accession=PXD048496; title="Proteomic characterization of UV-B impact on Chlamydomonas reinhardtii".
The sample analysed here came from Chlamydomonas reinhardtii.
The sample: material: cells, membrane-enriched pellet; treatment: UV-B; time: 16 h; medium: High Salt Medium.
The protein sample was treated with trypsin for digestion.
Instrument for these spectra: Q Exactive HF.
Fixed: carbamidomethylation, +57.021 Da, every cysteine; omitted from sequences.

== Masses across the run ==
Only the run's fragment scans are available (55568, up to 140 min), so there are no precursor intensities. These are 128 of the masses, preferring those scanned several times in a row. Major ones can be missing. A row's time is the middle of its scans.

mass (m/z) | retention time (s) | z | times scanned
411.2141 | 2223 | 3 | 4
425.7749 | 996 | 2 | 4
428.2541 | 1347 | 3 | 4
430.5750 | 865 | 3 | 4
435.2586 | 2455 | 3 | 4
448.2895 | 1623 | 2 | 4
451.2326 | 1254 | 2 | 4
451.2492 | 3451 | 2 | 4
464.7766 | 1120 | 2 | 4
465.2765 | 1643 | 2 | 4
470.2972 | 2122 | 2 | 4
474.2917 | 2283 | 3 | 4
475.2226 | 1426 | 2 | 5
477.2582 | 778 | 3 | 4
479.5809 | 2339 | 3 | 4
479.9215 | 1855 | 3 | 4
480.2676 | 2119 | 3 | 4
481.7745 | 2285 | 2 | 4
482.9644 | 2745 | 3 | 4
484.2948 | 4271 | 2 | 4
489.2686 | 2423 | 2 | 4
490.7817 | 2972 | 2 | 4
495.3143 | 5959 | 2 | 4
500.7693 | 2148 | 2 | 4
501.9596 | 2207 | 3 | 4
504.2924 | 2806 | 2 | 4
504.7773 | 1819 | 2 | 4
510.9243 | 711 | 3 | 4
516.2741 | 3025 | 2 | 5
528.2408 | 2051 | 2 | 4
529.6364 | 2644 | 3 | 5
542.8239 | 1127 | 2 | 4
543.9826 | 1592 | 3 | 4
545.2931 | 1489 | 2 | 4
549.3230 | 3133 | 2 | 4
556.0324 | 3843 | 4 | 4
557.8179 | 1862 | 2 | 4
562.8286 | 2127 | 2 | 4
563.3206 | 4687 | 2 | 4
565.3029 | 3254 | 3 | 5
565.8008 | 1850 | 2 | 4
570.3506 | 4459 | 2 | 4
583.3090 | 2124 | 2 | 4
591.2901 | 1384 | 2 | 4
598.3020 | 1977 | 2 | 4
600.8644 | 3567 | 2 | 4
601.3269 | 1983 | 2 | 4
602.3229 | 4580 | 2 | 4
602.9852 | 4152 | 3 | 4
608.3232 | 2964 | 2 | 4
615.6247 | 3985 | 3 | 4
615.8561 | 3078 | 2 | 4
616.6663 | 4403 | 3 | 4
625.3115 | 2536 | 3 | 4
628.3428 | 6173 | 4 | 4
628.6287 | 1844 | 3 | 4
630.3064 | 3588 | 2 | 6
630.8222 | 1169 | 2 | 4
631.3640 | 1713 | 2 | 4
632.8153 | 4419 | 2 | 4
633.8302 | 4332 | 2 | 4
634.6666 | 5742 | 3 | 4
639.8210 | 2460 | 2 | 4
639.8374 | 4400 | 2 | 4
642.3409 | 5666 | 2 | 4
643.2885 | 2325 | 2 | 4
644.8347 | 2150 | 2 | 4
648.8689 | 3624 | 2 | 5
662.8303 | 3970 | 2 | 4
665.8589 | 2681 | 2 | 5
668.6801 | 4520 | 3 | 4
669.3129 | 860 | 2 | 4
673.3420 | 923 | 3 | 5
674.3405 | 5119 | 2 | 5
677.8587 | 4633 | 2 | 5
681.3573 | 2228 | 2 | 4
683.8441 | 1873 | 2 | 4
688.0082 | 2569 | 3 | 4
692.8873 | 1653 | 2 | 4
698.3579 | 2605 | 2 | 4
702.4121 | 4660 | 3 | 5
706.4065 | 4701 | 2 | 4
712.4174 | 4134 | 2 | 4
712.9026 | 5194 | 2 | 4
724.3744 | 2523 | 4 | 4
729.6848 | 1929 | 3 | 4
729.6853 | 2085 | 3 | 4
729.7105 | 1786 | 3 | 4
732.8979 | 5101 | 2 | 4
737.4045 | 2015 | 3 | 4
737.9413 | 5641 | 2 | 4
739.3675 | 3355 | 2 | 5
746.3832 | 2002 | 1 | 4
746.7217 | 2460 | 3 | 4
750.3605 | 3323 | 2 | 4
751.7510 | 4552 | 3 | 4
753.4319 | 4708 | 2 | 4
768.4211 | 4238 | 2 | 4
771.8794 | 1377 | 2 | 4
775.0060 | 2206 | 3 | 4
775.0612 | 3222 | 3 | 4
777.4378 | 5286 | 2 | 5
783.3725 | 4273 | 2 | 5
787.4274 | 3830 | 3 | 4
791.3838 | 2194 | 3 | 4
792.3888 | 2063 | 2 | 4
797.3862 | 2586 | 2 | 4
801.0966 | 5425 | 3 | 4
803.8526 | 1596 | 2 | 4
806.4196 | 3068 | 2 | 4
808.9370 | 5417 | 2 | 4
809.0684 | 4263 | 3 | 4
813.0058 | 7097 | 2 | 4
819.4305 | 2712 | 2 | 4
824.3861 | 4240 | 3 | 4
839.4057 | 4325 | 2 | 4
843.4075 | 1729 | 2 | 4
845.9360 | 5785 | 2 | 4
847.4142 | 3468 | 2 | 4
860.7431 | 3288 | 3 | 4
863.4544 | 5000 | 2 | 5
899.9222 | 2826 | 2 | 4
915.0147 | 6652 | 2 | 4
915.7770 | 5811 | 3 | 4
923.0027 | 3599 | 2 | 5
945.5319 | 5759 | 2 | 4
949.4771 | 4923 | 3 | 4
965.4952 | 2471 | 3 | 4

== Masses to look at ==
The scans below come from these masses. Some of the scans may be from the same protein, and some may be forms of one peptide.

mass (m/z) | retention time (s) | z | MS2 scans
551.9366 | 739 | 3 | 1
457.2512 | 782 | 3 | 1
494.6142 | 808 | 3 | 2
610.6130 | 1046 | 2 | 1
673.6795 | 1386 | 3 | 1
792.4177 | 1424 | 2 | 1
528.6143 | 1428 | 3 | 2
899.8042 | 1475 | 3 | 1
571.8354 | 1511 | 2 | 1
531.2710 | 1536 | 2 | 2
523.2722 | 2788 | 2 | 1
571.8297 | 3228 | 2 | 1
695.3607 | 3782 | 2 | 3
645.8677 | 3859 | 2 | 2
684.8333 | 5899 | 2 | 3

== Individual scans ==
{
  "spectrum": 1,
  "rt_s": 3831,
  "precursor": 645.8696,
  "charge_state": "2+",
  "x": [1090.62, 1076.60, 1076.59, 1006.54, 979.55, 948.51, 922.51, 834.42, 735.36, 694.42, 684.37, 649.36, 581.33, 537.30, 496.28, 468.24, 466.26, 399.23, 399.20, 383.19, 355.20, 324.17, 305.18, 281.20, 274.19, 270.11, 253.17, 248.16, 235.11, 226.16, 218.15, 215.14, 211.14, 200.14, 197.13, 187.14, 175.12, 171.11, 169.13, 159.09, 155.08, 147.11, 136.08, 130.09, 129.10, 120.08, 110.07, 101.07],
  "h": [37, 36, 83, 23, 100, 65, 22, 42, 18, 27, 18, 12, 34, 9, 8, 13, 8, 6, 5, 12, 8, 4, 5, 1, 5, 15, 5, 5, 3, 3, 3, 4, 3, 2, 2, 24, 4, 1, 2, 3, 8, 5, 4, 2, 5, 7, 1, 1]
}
Hits: {"TLPGDLLLYSAK": "almost certain, 99%"}
Explained peaks: {"y(1)-H2O": 129.10, "y(1)-NH3": 130.09, "imm Y": 136.08, "y(1)": 147.11, "int(PG)": 155.08, "a(2)": 187.14, "b(2)-H2O": 197.13, "y(2)-H2O": 200.14, "int(LP)": 211.14, "b(2)": 215.14, "y(2)": 218.15, "int(PGD)": 270.11, "y(3)": 305.18, "int(LPGD)": 383.19, "y(4)": 468.24, "int(PGDLL)": 496.28, "y(5)": 581.33, "y(6)": 694.42, "y(8)": 922.51, "y(9)": 979.55, "y(10)": 1076.59}

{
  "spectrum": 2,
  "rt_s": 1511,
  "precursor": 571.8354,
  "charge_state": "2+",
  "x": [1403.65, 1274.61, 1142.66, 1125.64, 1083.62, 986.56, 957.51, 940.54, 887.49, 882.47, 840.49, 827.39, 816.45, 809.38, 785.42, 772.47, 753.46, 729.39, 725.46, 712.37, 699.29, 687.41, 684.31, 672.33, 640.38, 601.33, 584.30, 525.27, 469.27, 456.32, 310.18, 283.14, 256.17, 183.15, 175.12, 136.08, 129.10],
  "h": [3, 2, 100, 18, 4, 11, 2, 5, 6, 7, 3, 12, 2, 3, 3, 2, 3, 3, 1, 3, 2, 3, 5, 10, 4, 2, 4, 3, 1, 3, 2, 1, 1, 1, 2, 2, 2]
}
Hits: {"RGLEAILSQR": "highly likely, 90%"}
Explained peaks: {"y(1)": 175.12, "b(6)": 640.38, "y(6)": 687.41, "a(7)": 725.46, "b(7)": 753.46, "y(7)": 816.45, "b(8)": 840.49, "y(9)": 986.56, "p": 1142.66}
Probable co-eluting peptide: KPGSVDQDPIFSQYK (3+, m/z 570.29): y(2) 310.18, b(5) 469.27, b(6) 584.30, y(5) 672.33, y(6) 785.42, b(8) 827.39, y(7) 882.47

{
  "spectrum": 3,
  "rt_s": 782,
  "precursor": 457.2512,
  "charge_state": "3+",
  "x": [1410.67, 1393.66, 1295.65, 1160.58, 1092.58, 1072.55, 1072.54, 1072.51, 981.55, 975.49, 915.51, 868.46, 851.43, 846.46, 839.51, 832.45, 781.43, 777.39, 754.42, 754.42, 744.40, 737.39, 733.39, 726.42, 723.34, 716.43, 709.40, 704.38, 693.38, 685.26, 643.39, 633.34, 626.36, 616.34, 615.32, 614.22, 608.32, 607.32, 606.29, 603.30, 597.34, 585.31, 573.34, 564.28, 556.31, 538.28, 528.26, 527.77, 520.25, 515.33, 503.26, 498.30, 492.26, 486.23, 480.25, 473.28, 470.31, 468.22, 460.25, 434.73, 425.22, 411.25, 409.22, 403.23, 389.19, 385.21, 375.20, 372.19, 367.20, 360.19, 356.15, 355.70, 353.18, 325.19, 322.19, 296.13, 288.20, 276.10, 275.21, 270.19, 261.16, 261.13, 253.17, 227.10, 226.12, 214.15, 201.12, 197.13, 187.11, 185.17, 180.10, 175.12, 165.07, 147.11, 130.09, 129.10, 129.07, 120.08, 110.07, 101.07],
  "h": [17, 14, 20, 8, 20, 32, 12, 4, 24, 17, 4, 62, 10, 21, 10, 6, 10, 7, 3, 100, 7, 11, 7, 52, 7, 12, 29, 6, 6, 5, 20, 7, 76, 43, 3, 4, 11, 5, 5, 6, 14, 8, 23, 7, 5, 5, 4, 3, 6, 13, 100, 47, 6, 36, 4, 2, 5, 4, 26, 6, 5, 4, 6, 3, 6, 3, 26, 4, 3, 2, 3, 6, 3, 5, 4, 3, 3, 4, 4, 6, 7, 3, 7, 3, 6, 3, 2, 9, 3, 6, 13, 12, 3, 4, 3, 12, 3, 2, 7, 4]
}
Hits: {"IM(+15.99)QISAHLAQNK": "highly likely, 90%"}
Explained peaks: {"imm Q": 101.07, "imm H": 110.07, "y(1)-H2O": 129.10, "y(1)-NH3": 130.09, "y(1)": 147.11, "b(2)-CH4SO": 197.13, "b(2)": 261.13, "y(2)": 261.16, "b(3)-CH4SO": 325.19, "y(6)^2": 355.70, "y(3)-NH3": 372.19, "b(3)": 389.19, "y(8)^2": 434.73, "y(4)": 460.25, "y(5)-NH3": 556.31, "y(5)": 573.34, "y(7)": 781.43, "y(8)-NH3": 851.43, "y(8)": 868.46, "y(9)": 981.55, "y(10)-NH3": 1092.58}

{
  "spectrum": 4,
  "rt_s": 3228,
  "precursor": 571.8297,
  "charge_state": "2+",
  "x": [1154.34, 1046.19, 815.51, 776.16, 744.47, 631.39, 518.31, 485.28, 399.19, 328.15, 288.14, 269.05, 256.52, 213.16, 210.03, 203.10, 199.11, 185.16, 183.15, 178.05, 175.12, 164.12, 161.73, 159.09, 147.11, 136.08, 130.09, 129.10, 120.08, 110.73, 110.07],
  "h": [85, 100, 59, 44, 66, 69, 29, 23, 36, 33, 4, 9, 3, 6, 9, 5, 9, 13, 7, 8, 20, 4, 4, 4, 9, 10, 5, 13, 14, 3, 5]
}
Hits: {"(+27.99)-GLEAILSQRK": "highly likely, 85%"}
Explained peaks: {"y(1)-H2O": 129.10, "y(1)-NH3": 130.09, "y(1)": 147.11, "b(2)": 199.11, "b(3)": 328.15, "b(4)": 399.19, "int(LSQR)": 485.28, "y(4)": 518.31, "y(5)": 631.39, "y(6)": 744.47, "y(7)": 815.51}

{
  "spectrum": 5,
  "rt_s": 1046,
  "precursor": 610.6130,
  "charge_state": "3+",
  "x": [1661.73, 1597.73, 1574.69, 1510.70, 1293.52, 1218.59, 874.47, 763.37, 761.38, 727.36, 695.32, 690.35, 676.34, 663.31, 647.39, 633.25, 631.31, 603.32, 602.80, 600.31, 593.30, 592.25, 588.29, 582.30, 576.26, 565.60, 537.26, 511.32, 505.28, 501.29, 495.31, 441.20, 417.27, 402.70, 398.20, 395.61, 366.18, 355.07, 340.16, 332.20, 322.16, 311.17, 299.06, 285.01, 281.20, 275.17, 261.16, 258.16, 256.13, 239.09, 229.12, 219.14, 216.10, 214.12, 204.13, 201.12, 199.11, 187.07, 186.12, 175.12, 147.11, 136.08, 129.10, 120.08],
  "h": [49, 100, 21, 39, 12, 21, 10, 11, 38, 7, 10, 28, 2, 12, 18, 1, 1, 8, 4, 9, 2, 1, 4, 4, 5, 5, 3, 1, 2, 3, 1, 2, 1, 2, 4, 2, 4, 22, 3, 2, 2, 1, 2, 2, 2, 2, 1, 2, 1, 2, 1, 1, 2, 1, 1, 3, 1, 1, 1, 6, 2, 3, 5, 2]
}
Hits: {"APSGQGTNTFDRFEM(+15.99)R": "highly likely, 90%"}
Explained peaks: {"imm F": 120.08, "y(1)": 175.12, "b(3)": 256.13, "y(2)-CH4SO": 258.16, "y(2)": 322.16, "y(11)-CH4SO^2": 663.31, "y(11)^2": 695.32, "y(13)-CH4SO": 1510.70, "y(13)": 1574.69, "y(14)-CH4SO": 1597.73, "y(14)": 1661.73}

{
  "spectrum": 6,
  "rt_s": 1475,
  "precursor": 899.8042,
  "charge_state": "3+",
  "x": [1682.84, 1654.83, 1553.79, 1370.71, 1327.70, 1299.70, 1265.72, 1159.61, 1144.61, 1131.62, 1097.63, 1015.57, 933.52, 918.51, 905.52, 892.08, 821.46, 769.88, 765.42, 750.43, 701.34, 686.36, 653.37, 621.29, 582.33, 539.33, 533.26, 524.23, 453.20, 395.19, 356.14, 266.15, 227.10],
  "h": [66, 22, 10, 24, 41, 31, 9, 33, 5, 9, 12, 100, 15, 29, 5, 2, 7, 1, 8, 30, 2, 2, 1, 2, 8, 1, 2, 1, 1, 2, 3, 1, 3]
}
Hits: {"TRLPAPEPAPEPAPEEPPAPAPAPAAR": "highly likely, 90%"}
Explained peaks: {"int(PE)": 227.10, "int(PAP)": 266.15, "int(PEE)": 356.14, "int(PAPE)": 395.19, "int(PEEP)": 453.20, "int(PAPEE)": 524.23, "b(5)": 539.33, "y(6)": 582.33, "int(PEPAPE)": 621.29, "y(7)": 653.37, "y(8)": 750.43, "b(7)": 765.42, "y(9)": 821.46, "a(9)": 905.52, "y(10)": 918.51, "b(9)": 933.52, "y(11)": 1015.57, "a(11)": 1131.62, "y(12)": 1144.61, "b(11)": 1159.61, "b(13)": 1327.70, "y(14)": 1370.71, "b(15)": 1553.79, "b(16)": 1682.84}

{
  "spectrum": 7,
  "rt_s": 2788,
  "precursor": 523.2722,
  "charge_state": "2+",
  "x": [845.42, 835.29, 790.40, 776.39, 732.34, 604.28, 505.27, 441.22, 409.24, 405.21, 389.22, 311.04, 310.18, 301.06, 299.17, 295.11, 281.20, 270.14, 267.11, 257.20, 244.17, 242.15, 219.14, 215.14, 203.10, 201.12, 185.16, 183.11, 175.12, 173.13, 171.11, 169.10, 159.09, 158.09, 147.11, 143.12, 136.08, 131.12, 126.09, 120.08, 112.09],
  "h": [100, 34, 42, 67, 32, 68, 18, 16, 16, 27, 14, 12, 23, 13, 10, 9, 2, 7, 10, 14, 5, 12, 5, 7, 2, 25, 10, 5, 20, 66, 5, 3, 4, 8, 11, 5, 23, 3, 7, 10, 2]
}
Hits: {"SLLQYMYK": "almost certain, 99%"}
Explained peaks: {"imm Y": 136.08, "y(1)": 147.11, "a(2)": 173.13, "b(2)-H2O": 183.11, "b(2)": 201.12, "int(LQ)": 242.15, "int(YM-CO)": 267.11, "int(YM)": 295.11, "y(2)": 310.18, "int(LQY)": 405.21, "y(3)": 441.22, "y(4)": 604.28, "y(5)": 732.34, "y(6)": 845.42}

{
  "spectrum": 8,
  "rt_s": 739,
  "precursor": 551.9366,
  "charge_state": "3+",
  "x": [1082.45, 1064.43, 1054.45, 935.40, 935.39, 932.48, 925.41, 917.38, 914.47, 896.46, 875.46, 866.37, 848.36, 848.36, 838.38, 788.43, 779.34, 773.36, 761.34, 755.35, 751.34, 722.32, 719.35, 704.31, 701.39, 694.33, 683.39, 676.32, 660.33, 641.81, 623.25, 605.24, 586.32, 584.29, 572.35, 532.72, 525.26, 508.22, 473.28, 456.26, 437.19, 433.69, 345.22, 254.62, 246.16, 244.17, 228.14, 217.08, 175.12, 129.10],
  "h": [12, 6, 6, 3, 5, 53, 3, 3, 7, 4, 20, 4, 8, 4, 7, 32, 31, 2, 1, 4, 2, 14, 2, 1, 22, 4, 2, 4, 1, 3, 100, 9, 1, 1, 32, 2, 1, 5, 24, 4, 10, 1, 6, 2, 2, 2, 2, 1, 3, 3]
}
Hits: {"(+27.99)-RHDADVGSSEVQVAR": "highly likely, 90%"}
Explained peaks: {"y(1)": 175.12, "int(SE)": 217.08, "int(VQ)": 228.14, "y(2)": 246.16, "b(4)^2": 254.62, "y(3)": 345.22, "b(8)^2": 433.69, "b(3)": 437.19, "y(4)-NH3": 456.26, "y(4)": 473.28, "b(4)": 508.22, "b(10)-H2O^2": 532.72, "y(5)": 572.35, "b(5)-H2O": 605.24, "b(5)": 623.25, "y(6)-H2O": 683.39, "a(6)": 694.33, "y(6)": 701.39, "b(6)-H2O": 704.31, "b(6)": 722.32, "b(7)-H2O": 761.34, "b(7)": 779.34, "y(7)": 788.43, "a(8)": 838.38, "b(8)-H2O": 848.36, "b(8)": 866.37, "y(8)": 875.46, "y(9)-H2O": 914.47, "y(9)": 932.48, "b(9)-H2O": 935.40, "a(10)": 1054.45, "b(10)-H2O": 1064.43, "b(10)": 1082.45}

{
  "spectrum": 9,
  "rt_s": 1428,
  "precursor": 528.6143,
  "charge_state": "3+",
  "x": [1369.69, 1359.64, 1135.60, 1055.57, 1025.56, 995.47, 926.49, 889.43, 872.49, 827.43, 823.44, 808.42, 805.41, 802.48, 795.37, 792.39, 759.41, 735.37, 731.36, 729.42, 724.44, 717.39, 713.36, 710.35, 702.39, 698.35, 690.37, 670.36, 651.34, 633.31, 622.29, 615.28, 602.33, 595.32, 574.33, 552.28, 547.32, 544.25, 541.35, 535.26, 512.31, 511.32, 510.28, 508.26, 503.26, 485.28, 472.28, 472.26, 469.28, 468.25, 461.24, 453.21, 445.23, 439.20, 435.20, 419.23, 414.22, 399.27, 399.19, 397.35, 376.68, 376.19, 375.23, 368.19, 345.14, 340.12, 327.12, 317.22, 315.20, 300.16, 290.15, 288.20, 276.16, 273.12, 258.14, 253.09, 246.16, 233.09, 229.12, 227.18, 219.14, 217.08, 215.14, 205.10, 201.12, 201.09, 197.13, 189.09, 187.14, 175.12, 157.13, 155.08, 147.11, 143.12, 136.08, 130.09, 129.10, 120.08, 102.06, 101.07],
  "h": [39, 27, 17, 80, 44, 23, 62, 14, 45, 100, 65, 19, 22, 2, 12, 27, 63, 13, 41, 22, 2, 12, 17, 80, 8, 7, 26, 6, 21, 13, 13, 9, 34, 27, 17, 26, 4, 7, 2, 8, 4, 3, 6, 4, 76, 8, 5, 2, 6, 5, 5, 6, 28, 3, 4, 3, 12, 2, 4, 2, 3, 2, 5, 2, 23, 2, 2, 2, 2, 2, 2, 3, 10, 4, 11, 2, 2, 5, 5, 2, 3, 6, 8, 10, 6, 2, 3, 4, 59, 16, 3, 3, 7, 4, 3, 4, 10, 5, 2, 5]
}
Hits: {"TLSEQVVHDSLVEK": "almost certain, 99%"}
Explained peaks: {"imm Q": 101.07, "imm E": 102.06, "y(1)-H2O": 129.10, "y(1)-NH3": 130.09, "y(1)": 147.11, "a(2)": 187.14, "b(2)-H2O": 197.13, "b(2)": 215.14, "y(2)-H2O": 258.14, "y(2)": 276.16, "int(HDS)": 340.12, "int(SEQ)": 345.14, "y(3)": 375.23, "y(7)^2": 414.22, "int(VHDS)": 439.20, "int(HDSL)": 453.21, "y(6)": 690.37, "y(7)": 827.43, "y(8)": 926.49, "y(9)": 1025.56, "y(10)-H2O": 1135.60, "y(12)": 1369.69}

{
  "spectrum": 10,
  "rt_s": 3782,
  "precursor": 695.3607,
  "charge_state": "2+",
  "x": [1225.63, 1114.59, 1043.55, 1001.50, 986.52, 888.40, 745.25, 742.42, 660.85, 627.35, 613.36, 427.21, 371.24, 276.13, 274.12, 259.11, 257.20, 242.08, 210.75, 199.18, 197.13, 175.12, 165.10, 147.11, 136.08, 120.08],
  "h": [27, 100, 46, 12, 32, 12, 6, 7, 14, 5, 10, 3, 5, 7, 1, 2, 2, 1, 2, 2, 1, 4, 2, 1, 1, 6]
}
Hits: {"FQAGPFEIEPVR": "almost certain, 99%"}
Explained peaks: {"imm F": 120.08, "y(1)": 175.12, "int(PV)": 197.13, "b(2)-NH3": 259.11, "b(2)": 276.13, "y(3)": 371.24, "y(5)": 613.36, "y(6)": 742.42, "y(8)": 986.52, "y(9)": 1043.55, "y(10)": 1114.59, "y(11)-NH3": 1225.63}

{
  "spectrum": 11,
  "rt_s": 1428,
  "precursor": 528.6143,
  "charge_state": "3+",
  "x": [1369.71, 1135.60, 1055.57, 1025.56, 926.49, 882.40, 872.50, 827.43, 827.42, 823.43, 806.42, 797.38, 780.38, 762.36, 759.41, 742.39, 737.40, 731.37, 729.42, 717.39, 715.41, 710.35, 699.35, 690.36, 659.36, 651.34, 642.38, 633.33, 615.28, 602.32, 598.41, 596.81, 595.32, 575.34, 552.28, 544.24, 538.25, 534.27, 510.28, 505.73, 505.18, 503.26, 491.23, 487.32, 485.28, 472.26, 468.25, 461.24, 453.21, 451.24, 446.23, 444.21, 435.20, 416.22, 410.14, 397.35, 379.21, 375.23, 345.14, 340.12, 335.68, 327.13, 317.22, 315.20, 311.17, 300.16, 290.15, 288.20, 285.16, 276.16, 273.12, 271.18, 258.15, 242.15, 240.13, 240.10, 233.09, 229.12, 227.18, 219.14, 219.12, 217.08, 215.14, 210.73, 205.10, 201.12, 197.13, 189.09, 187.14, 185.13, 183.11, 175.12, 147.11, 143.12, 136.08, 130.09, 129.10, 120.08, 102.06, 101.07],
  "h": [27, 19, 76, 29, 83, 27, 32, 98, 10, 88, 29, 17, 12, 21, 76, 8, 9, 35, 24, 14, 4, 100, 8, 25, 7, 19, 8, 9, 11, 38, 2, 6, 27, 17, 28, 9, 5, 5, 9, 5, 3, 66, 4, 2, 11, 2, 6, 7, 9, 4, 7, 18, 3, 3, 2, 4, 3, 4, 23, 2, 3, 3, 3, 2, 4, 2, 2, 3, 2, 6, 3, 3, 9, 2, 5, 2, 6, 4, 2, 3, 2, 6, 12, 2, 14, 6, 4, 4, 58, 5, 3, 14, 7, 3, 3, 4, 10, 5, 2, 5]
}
Same precursor as scan 9 and at about the same time. The peaks in common include that scan's y(1), y(2), y(3), y(6), y(7), y(8), y(9) and y(12).
Hits: {"TLSEQVVHDSLVEK": "almost certain, 99%"}
Explained peaks: {"imm Q": 101.07, "imm E": 102.06, "y(1)-H2O": 129.10, "y(1)-NH3": 130.09, "y(1)": 147.11, "a(2)": 187.14, "b(2)-H2O": 197.13, "b(2)": 215.14, "y(2)-H2O": 258.15, "y(2)": 276.16, "int(HDS)": 340.12, "int(SEQ)": 345.14, "y(3)": 375.23, "int(SEQV)": 444.21, "int(HDSL)": 453.21, "y(5)": 575.34, "y(11)-NH3^2": 633.33, "y(6)": 690.36, "y(7)": 827.42, "y(8)": 926.49, "y(9)": 1025.56, "y(10)-H2O": 1135.60, "y(12)": 1369.71}

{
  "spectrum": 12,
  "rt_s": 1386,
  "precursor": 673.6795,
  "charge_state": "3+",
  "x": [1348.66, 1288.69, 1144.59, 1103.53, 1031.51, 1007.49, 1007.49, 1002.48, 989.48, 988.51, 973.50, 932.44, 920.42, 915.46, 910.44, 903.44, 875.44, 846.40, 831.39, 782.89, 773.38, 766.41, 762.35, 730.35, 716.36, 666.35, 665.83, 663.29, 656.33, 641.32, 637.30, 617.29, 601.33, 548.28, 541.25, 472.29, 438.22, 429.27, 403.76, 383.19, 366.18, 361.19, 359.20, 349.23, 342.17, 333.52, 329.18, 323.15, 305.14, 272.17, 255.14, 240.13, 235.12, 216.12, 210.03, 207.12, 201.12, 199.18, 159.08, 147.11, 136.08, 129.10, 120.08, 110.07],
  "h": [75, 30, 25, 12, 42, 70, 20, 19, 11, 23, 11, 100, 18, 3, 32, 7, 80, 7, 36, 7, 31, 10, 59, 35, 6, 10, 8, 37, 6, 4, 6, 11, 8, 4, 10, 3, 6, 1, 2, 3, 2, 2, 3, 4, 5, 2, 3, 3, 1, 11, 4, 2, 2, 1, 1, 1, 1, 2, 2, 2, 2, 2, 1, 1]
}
Hits: {"HANPNEVLIVTTGSQGEPR": "almost certain, 99%"}
Explained peaks: {"imm H": 110.07, "int(VT)": 201.12, "y(2)": 272.17, "b(3)-H2O": 305.14, "b(3)": 323.15, "b(8)^2": 438.22, "b(6)": 663.29, "y(7)": 730.35, "b(7)": 762.35, "y(8)": 831.39, "b(8)": 875.44, "y(9)": 932.44, "b(9)": 988.51, "y(10)": 1031.51, "y(11)": 1144.59}

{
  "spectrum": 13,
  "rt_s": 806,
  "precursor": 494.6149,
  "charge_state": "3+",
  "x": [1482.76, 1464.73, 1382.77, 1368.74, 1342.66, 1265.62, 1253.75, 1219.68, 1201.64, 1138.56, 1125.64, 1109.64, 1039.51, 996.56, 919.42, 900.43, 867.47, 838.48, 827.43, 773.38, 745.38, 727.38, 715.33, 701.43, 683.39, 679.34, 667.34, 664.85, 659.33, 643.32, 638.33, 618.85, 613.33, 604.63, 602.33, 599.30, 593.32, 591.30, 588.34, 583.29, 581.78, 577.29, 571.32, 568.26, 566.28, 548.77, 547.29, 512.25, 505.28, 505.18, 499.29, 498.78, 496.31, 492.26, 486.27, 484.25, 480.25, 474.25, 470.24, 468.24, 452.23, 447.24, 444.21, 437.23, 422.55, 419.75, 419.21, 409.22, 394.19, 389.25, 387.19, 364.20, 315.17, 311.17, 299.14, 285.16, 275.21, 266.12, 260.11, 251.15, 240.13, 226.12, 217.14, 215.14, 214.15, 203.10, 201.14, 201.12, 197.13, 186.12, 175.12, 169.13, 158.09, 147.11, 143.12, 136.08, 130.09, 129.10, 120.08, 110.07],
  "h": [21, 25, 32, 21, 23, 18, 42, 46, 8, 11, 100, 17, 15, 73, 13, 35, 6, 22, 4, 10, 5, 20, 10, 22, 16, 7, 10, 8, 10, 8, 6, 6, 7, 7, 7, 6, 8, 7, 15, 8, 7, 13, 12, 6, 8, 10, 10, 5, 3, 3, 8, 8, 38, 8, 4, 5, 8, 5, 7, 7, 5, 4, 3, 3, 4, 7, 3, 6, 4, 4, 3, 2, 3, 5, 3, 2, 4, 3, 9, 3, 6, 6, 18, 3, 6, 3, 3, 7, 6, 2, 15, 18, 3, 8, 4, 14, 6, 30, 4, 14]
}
Hits: {"IMQISAHLAQNKK": "almost certain, 99%"}
Explained peaks: {"imm H": 110.07, "y(1)-H2O": 129.10, "y(1)-NH3": 130.09, "y(1)": 147.11, "a(2)": 217.14, "y(2)": 275.21, "y(3)": 389.25, "int(ISAH)": 409.22, "y(7)^2": 419.75, "b(4)": 486.27, "y(9)^2": 498.78, "b(10)^2": 547.29, "y(5)-NH3": 571.32, "y(5)": 588.34, "y(6)": 701.43, "y(7)": 838.48, "y(9)": 996.56, "y(10)": 1109.64, "y(11)-H2O": 1219.68, "y(12)": 1368.74}

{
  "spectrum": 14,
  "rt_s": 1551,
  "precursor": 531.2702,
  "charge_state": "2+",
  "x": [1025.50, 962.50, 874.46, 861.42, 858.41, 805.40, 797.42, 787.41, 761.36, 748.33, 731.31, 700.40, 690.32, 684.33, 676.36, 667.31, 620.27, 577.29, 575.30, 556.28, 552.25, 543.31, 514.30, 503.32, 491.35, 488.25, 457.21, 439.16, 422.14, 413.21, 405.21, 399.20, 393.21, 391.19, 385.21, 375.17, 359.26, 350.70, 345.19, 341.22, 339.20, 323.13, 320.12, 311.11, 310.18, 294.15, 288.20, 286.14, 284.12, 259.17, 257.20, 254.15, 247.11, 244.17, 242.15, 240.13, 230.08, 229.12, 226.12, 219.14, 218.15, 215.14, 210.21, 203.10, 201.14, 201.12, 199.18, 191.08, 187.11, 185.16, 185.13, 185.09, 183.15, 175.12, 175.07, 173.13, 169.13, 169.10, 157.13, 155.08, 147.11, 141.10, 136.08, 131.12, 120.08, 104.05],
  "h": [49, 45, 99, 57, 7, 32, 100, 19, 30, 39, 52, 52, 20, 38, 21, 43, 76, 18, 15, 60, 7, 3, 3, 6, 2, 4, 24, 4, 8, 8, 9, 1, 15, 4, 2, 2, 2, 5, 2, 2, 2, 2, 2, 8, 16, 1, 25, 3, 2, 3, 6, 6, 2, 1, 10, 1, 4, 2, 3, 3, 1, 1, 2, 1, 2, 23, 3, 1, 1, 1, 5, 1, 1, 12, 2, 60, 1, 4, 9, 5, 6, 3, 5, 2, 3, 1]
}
Compared with scan 7, this peptide measures about 16.00 Da heavier. Recurring here: that scan's b(2), y(1) and y(2). Moved by the same mass: scan 7's y(3) to 457.21, y(4) to 620.27, y(5) to 748.33, y(6) to 861.42.
Hits: {"SLLQYM(+15.99)YK": "almost certain, 99%"}
Explained peaks: {"imm M": 104.05, "imm Y": 136.08, "y(1)": 147.11, "a(2)": 173.13, "b(2)": 201.12, "y(2)": 310.18, "y(3)-CH4SO": 393.21, "int(LQY)": 405.21, "int(QYM(+15.99))": 439.16, "y(3)": 457.21, "int(LQYM(+15.99))": 552.25, "y(4)-CH4SO": 556.28, "y(4)": 620.27, "y(5)-CH4SO": 684.33, "y(5)-NH3": 731.31, "y(5)": 748.33, "y(6)-CH4SO": 797.42, "y(6)": 861.42}

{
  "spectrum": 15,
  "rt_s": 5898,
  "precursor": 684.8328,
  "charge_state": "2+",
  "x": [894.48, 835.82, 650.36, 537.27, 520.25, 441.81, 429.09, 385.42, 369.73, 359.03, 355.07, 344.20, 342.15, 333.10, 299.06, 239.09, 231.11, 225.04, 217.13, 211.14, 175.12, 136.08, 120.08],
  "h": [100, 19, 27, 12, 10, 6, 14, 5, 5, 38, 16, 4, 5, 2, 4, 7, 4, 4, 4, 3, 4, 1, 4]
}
Hits: {"(-17.03)-QFTDPFLNTFR": "highly likely, 90%"}
Explained peaks: {"imm F": 120.08, "y(1)": 175.12, "a(2)": 231.11, "b(3)-H2O": 342.15, "y(4)-NH3": 520.25, "y(4)": 537.27, "y(5)": 650.36, "y(7)": 894.48}

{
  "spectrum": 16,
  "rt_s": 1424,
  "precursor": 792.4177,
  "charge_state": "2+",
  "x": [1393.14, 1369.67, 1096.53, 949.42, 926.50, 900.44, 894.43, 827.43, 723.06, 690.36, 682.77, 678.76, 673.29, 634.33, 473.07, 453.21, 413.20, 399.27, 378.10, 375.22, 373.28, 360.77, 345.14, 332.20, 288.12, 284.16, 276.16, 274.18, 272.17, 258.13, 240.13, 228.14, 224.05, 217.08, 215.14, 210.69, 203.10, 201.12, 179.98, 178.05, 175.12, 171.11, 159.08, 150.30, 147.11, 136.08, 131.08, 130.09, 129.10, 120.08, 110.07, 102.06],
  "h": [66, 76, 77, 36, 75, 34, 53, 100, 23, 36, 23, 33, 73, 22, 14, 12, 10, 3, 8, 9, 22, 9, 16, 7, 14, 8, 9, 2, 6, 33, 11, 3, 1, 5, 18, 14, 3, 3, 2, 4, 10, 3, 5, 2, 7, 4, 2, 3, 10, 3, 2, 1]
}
Same neutral mass as scan 9, at another charge and at about the same time. Shared peaks include that scan's b(2), y(1), y(2), y(3), y(6), y(7) and y(8).
Hits: {"TLSEQVVHDSLVEK": "almost certain, 99%"}
Explained peaks: {"imm E": 102.06, "imm H": 110.07, "y(1)-H2O": 129.10, "y(1)-NH3": 130.09, "y(1)": 147.11, "int(LS)": 201.12, "b(2)": 215.14, "int(SE)": 217.08, "int(QV)": 228.14, "y(2)": 276.16, "b(3)-H2O": 284.16, "int(SEQ)": 345.14, "y(3)": 375.22, "b(4)-H2O": 413.20, "int(HDSL)": 453.21, "y(6)": 690.36, "y(7)": 827.43, "y(8)": 926.50, "b(10)": 1096.53}

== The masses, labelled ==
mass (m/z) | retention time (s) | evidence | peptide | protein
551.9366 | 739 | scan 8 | (+27.99)-RHDADVGSSEVQVAR | 30S ribosomal protein S15 (A8HWZ8)
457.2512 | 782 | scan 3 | IM(+15.99)QISAHLAQNK | 30S ribosomal protein S15 (A8HWZ8)
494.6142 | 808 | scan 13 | IMQISAHLAQNKK | 30S ribosomal protein S15 (A8HWZ8)
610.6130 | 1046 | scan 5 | APSGQGTNTFDRFEM(+15.99)R | Small ribosomal subunit protein uS10 domain-containing protein (A0A2K3CTK0)
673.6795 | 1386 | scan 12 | HANPNEVLIVTTGSQGEPR | RNJ1
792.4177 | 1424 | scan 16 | TLSEQVVHDSLVEK | RNJ1
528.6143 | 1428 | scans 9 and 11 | TLSEQVVHDSLVEK | RNJ1
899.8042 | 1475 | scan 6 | TRLPAPEPAPEPAPEEPPAPAPAPAAR | RNJ1
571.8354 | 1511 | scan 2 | RGLEAILSQR | 30S ribosomal protein S15 (A8HWZ8)
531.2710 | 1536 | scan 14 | SLLQYM(+15.99)YK | 30S ribosomal protein S15 (A8HWZ8)
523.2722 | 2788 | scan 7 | SLLQYMYK | 30S ribosomal protein S15 (A8HWZ8)
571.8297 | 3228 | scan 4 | (+27.99)-GLEAILSQRK | 30S ribosomal protein S15 (A8HWZ8)
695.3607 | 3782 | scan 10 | FQAGPFEIEPVR | RNJ1
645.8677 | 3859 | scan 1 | TLPGDLLLYSAK | RNJ1
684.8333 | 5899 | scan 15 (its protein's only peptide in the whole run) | (-17.03)-QFTDPFLNTFR | Fanciful K+ uptake-b family transporter (A0A2K3CUV3) (rests on one peptide)

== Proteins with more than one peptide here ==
- Scans 1, 6, 9, 10, 11, 12 and 16: 5 peptides of Chloroplast RNase J variant 1 (RNJ1, B2YFW5). These scans cover residues 240-251, 318-331, 402-420, 436-447 and 787-813 of its 920 residues.
- Scans 2, 3, 4, 7, 8, 13 and 14: 6 peptides of 30S ribosomal protein S15 (CHLRE_06g264300v5, A8HWZ8). These scans cover residues 52-66, 71-83 and 89-107 of its 141 residues.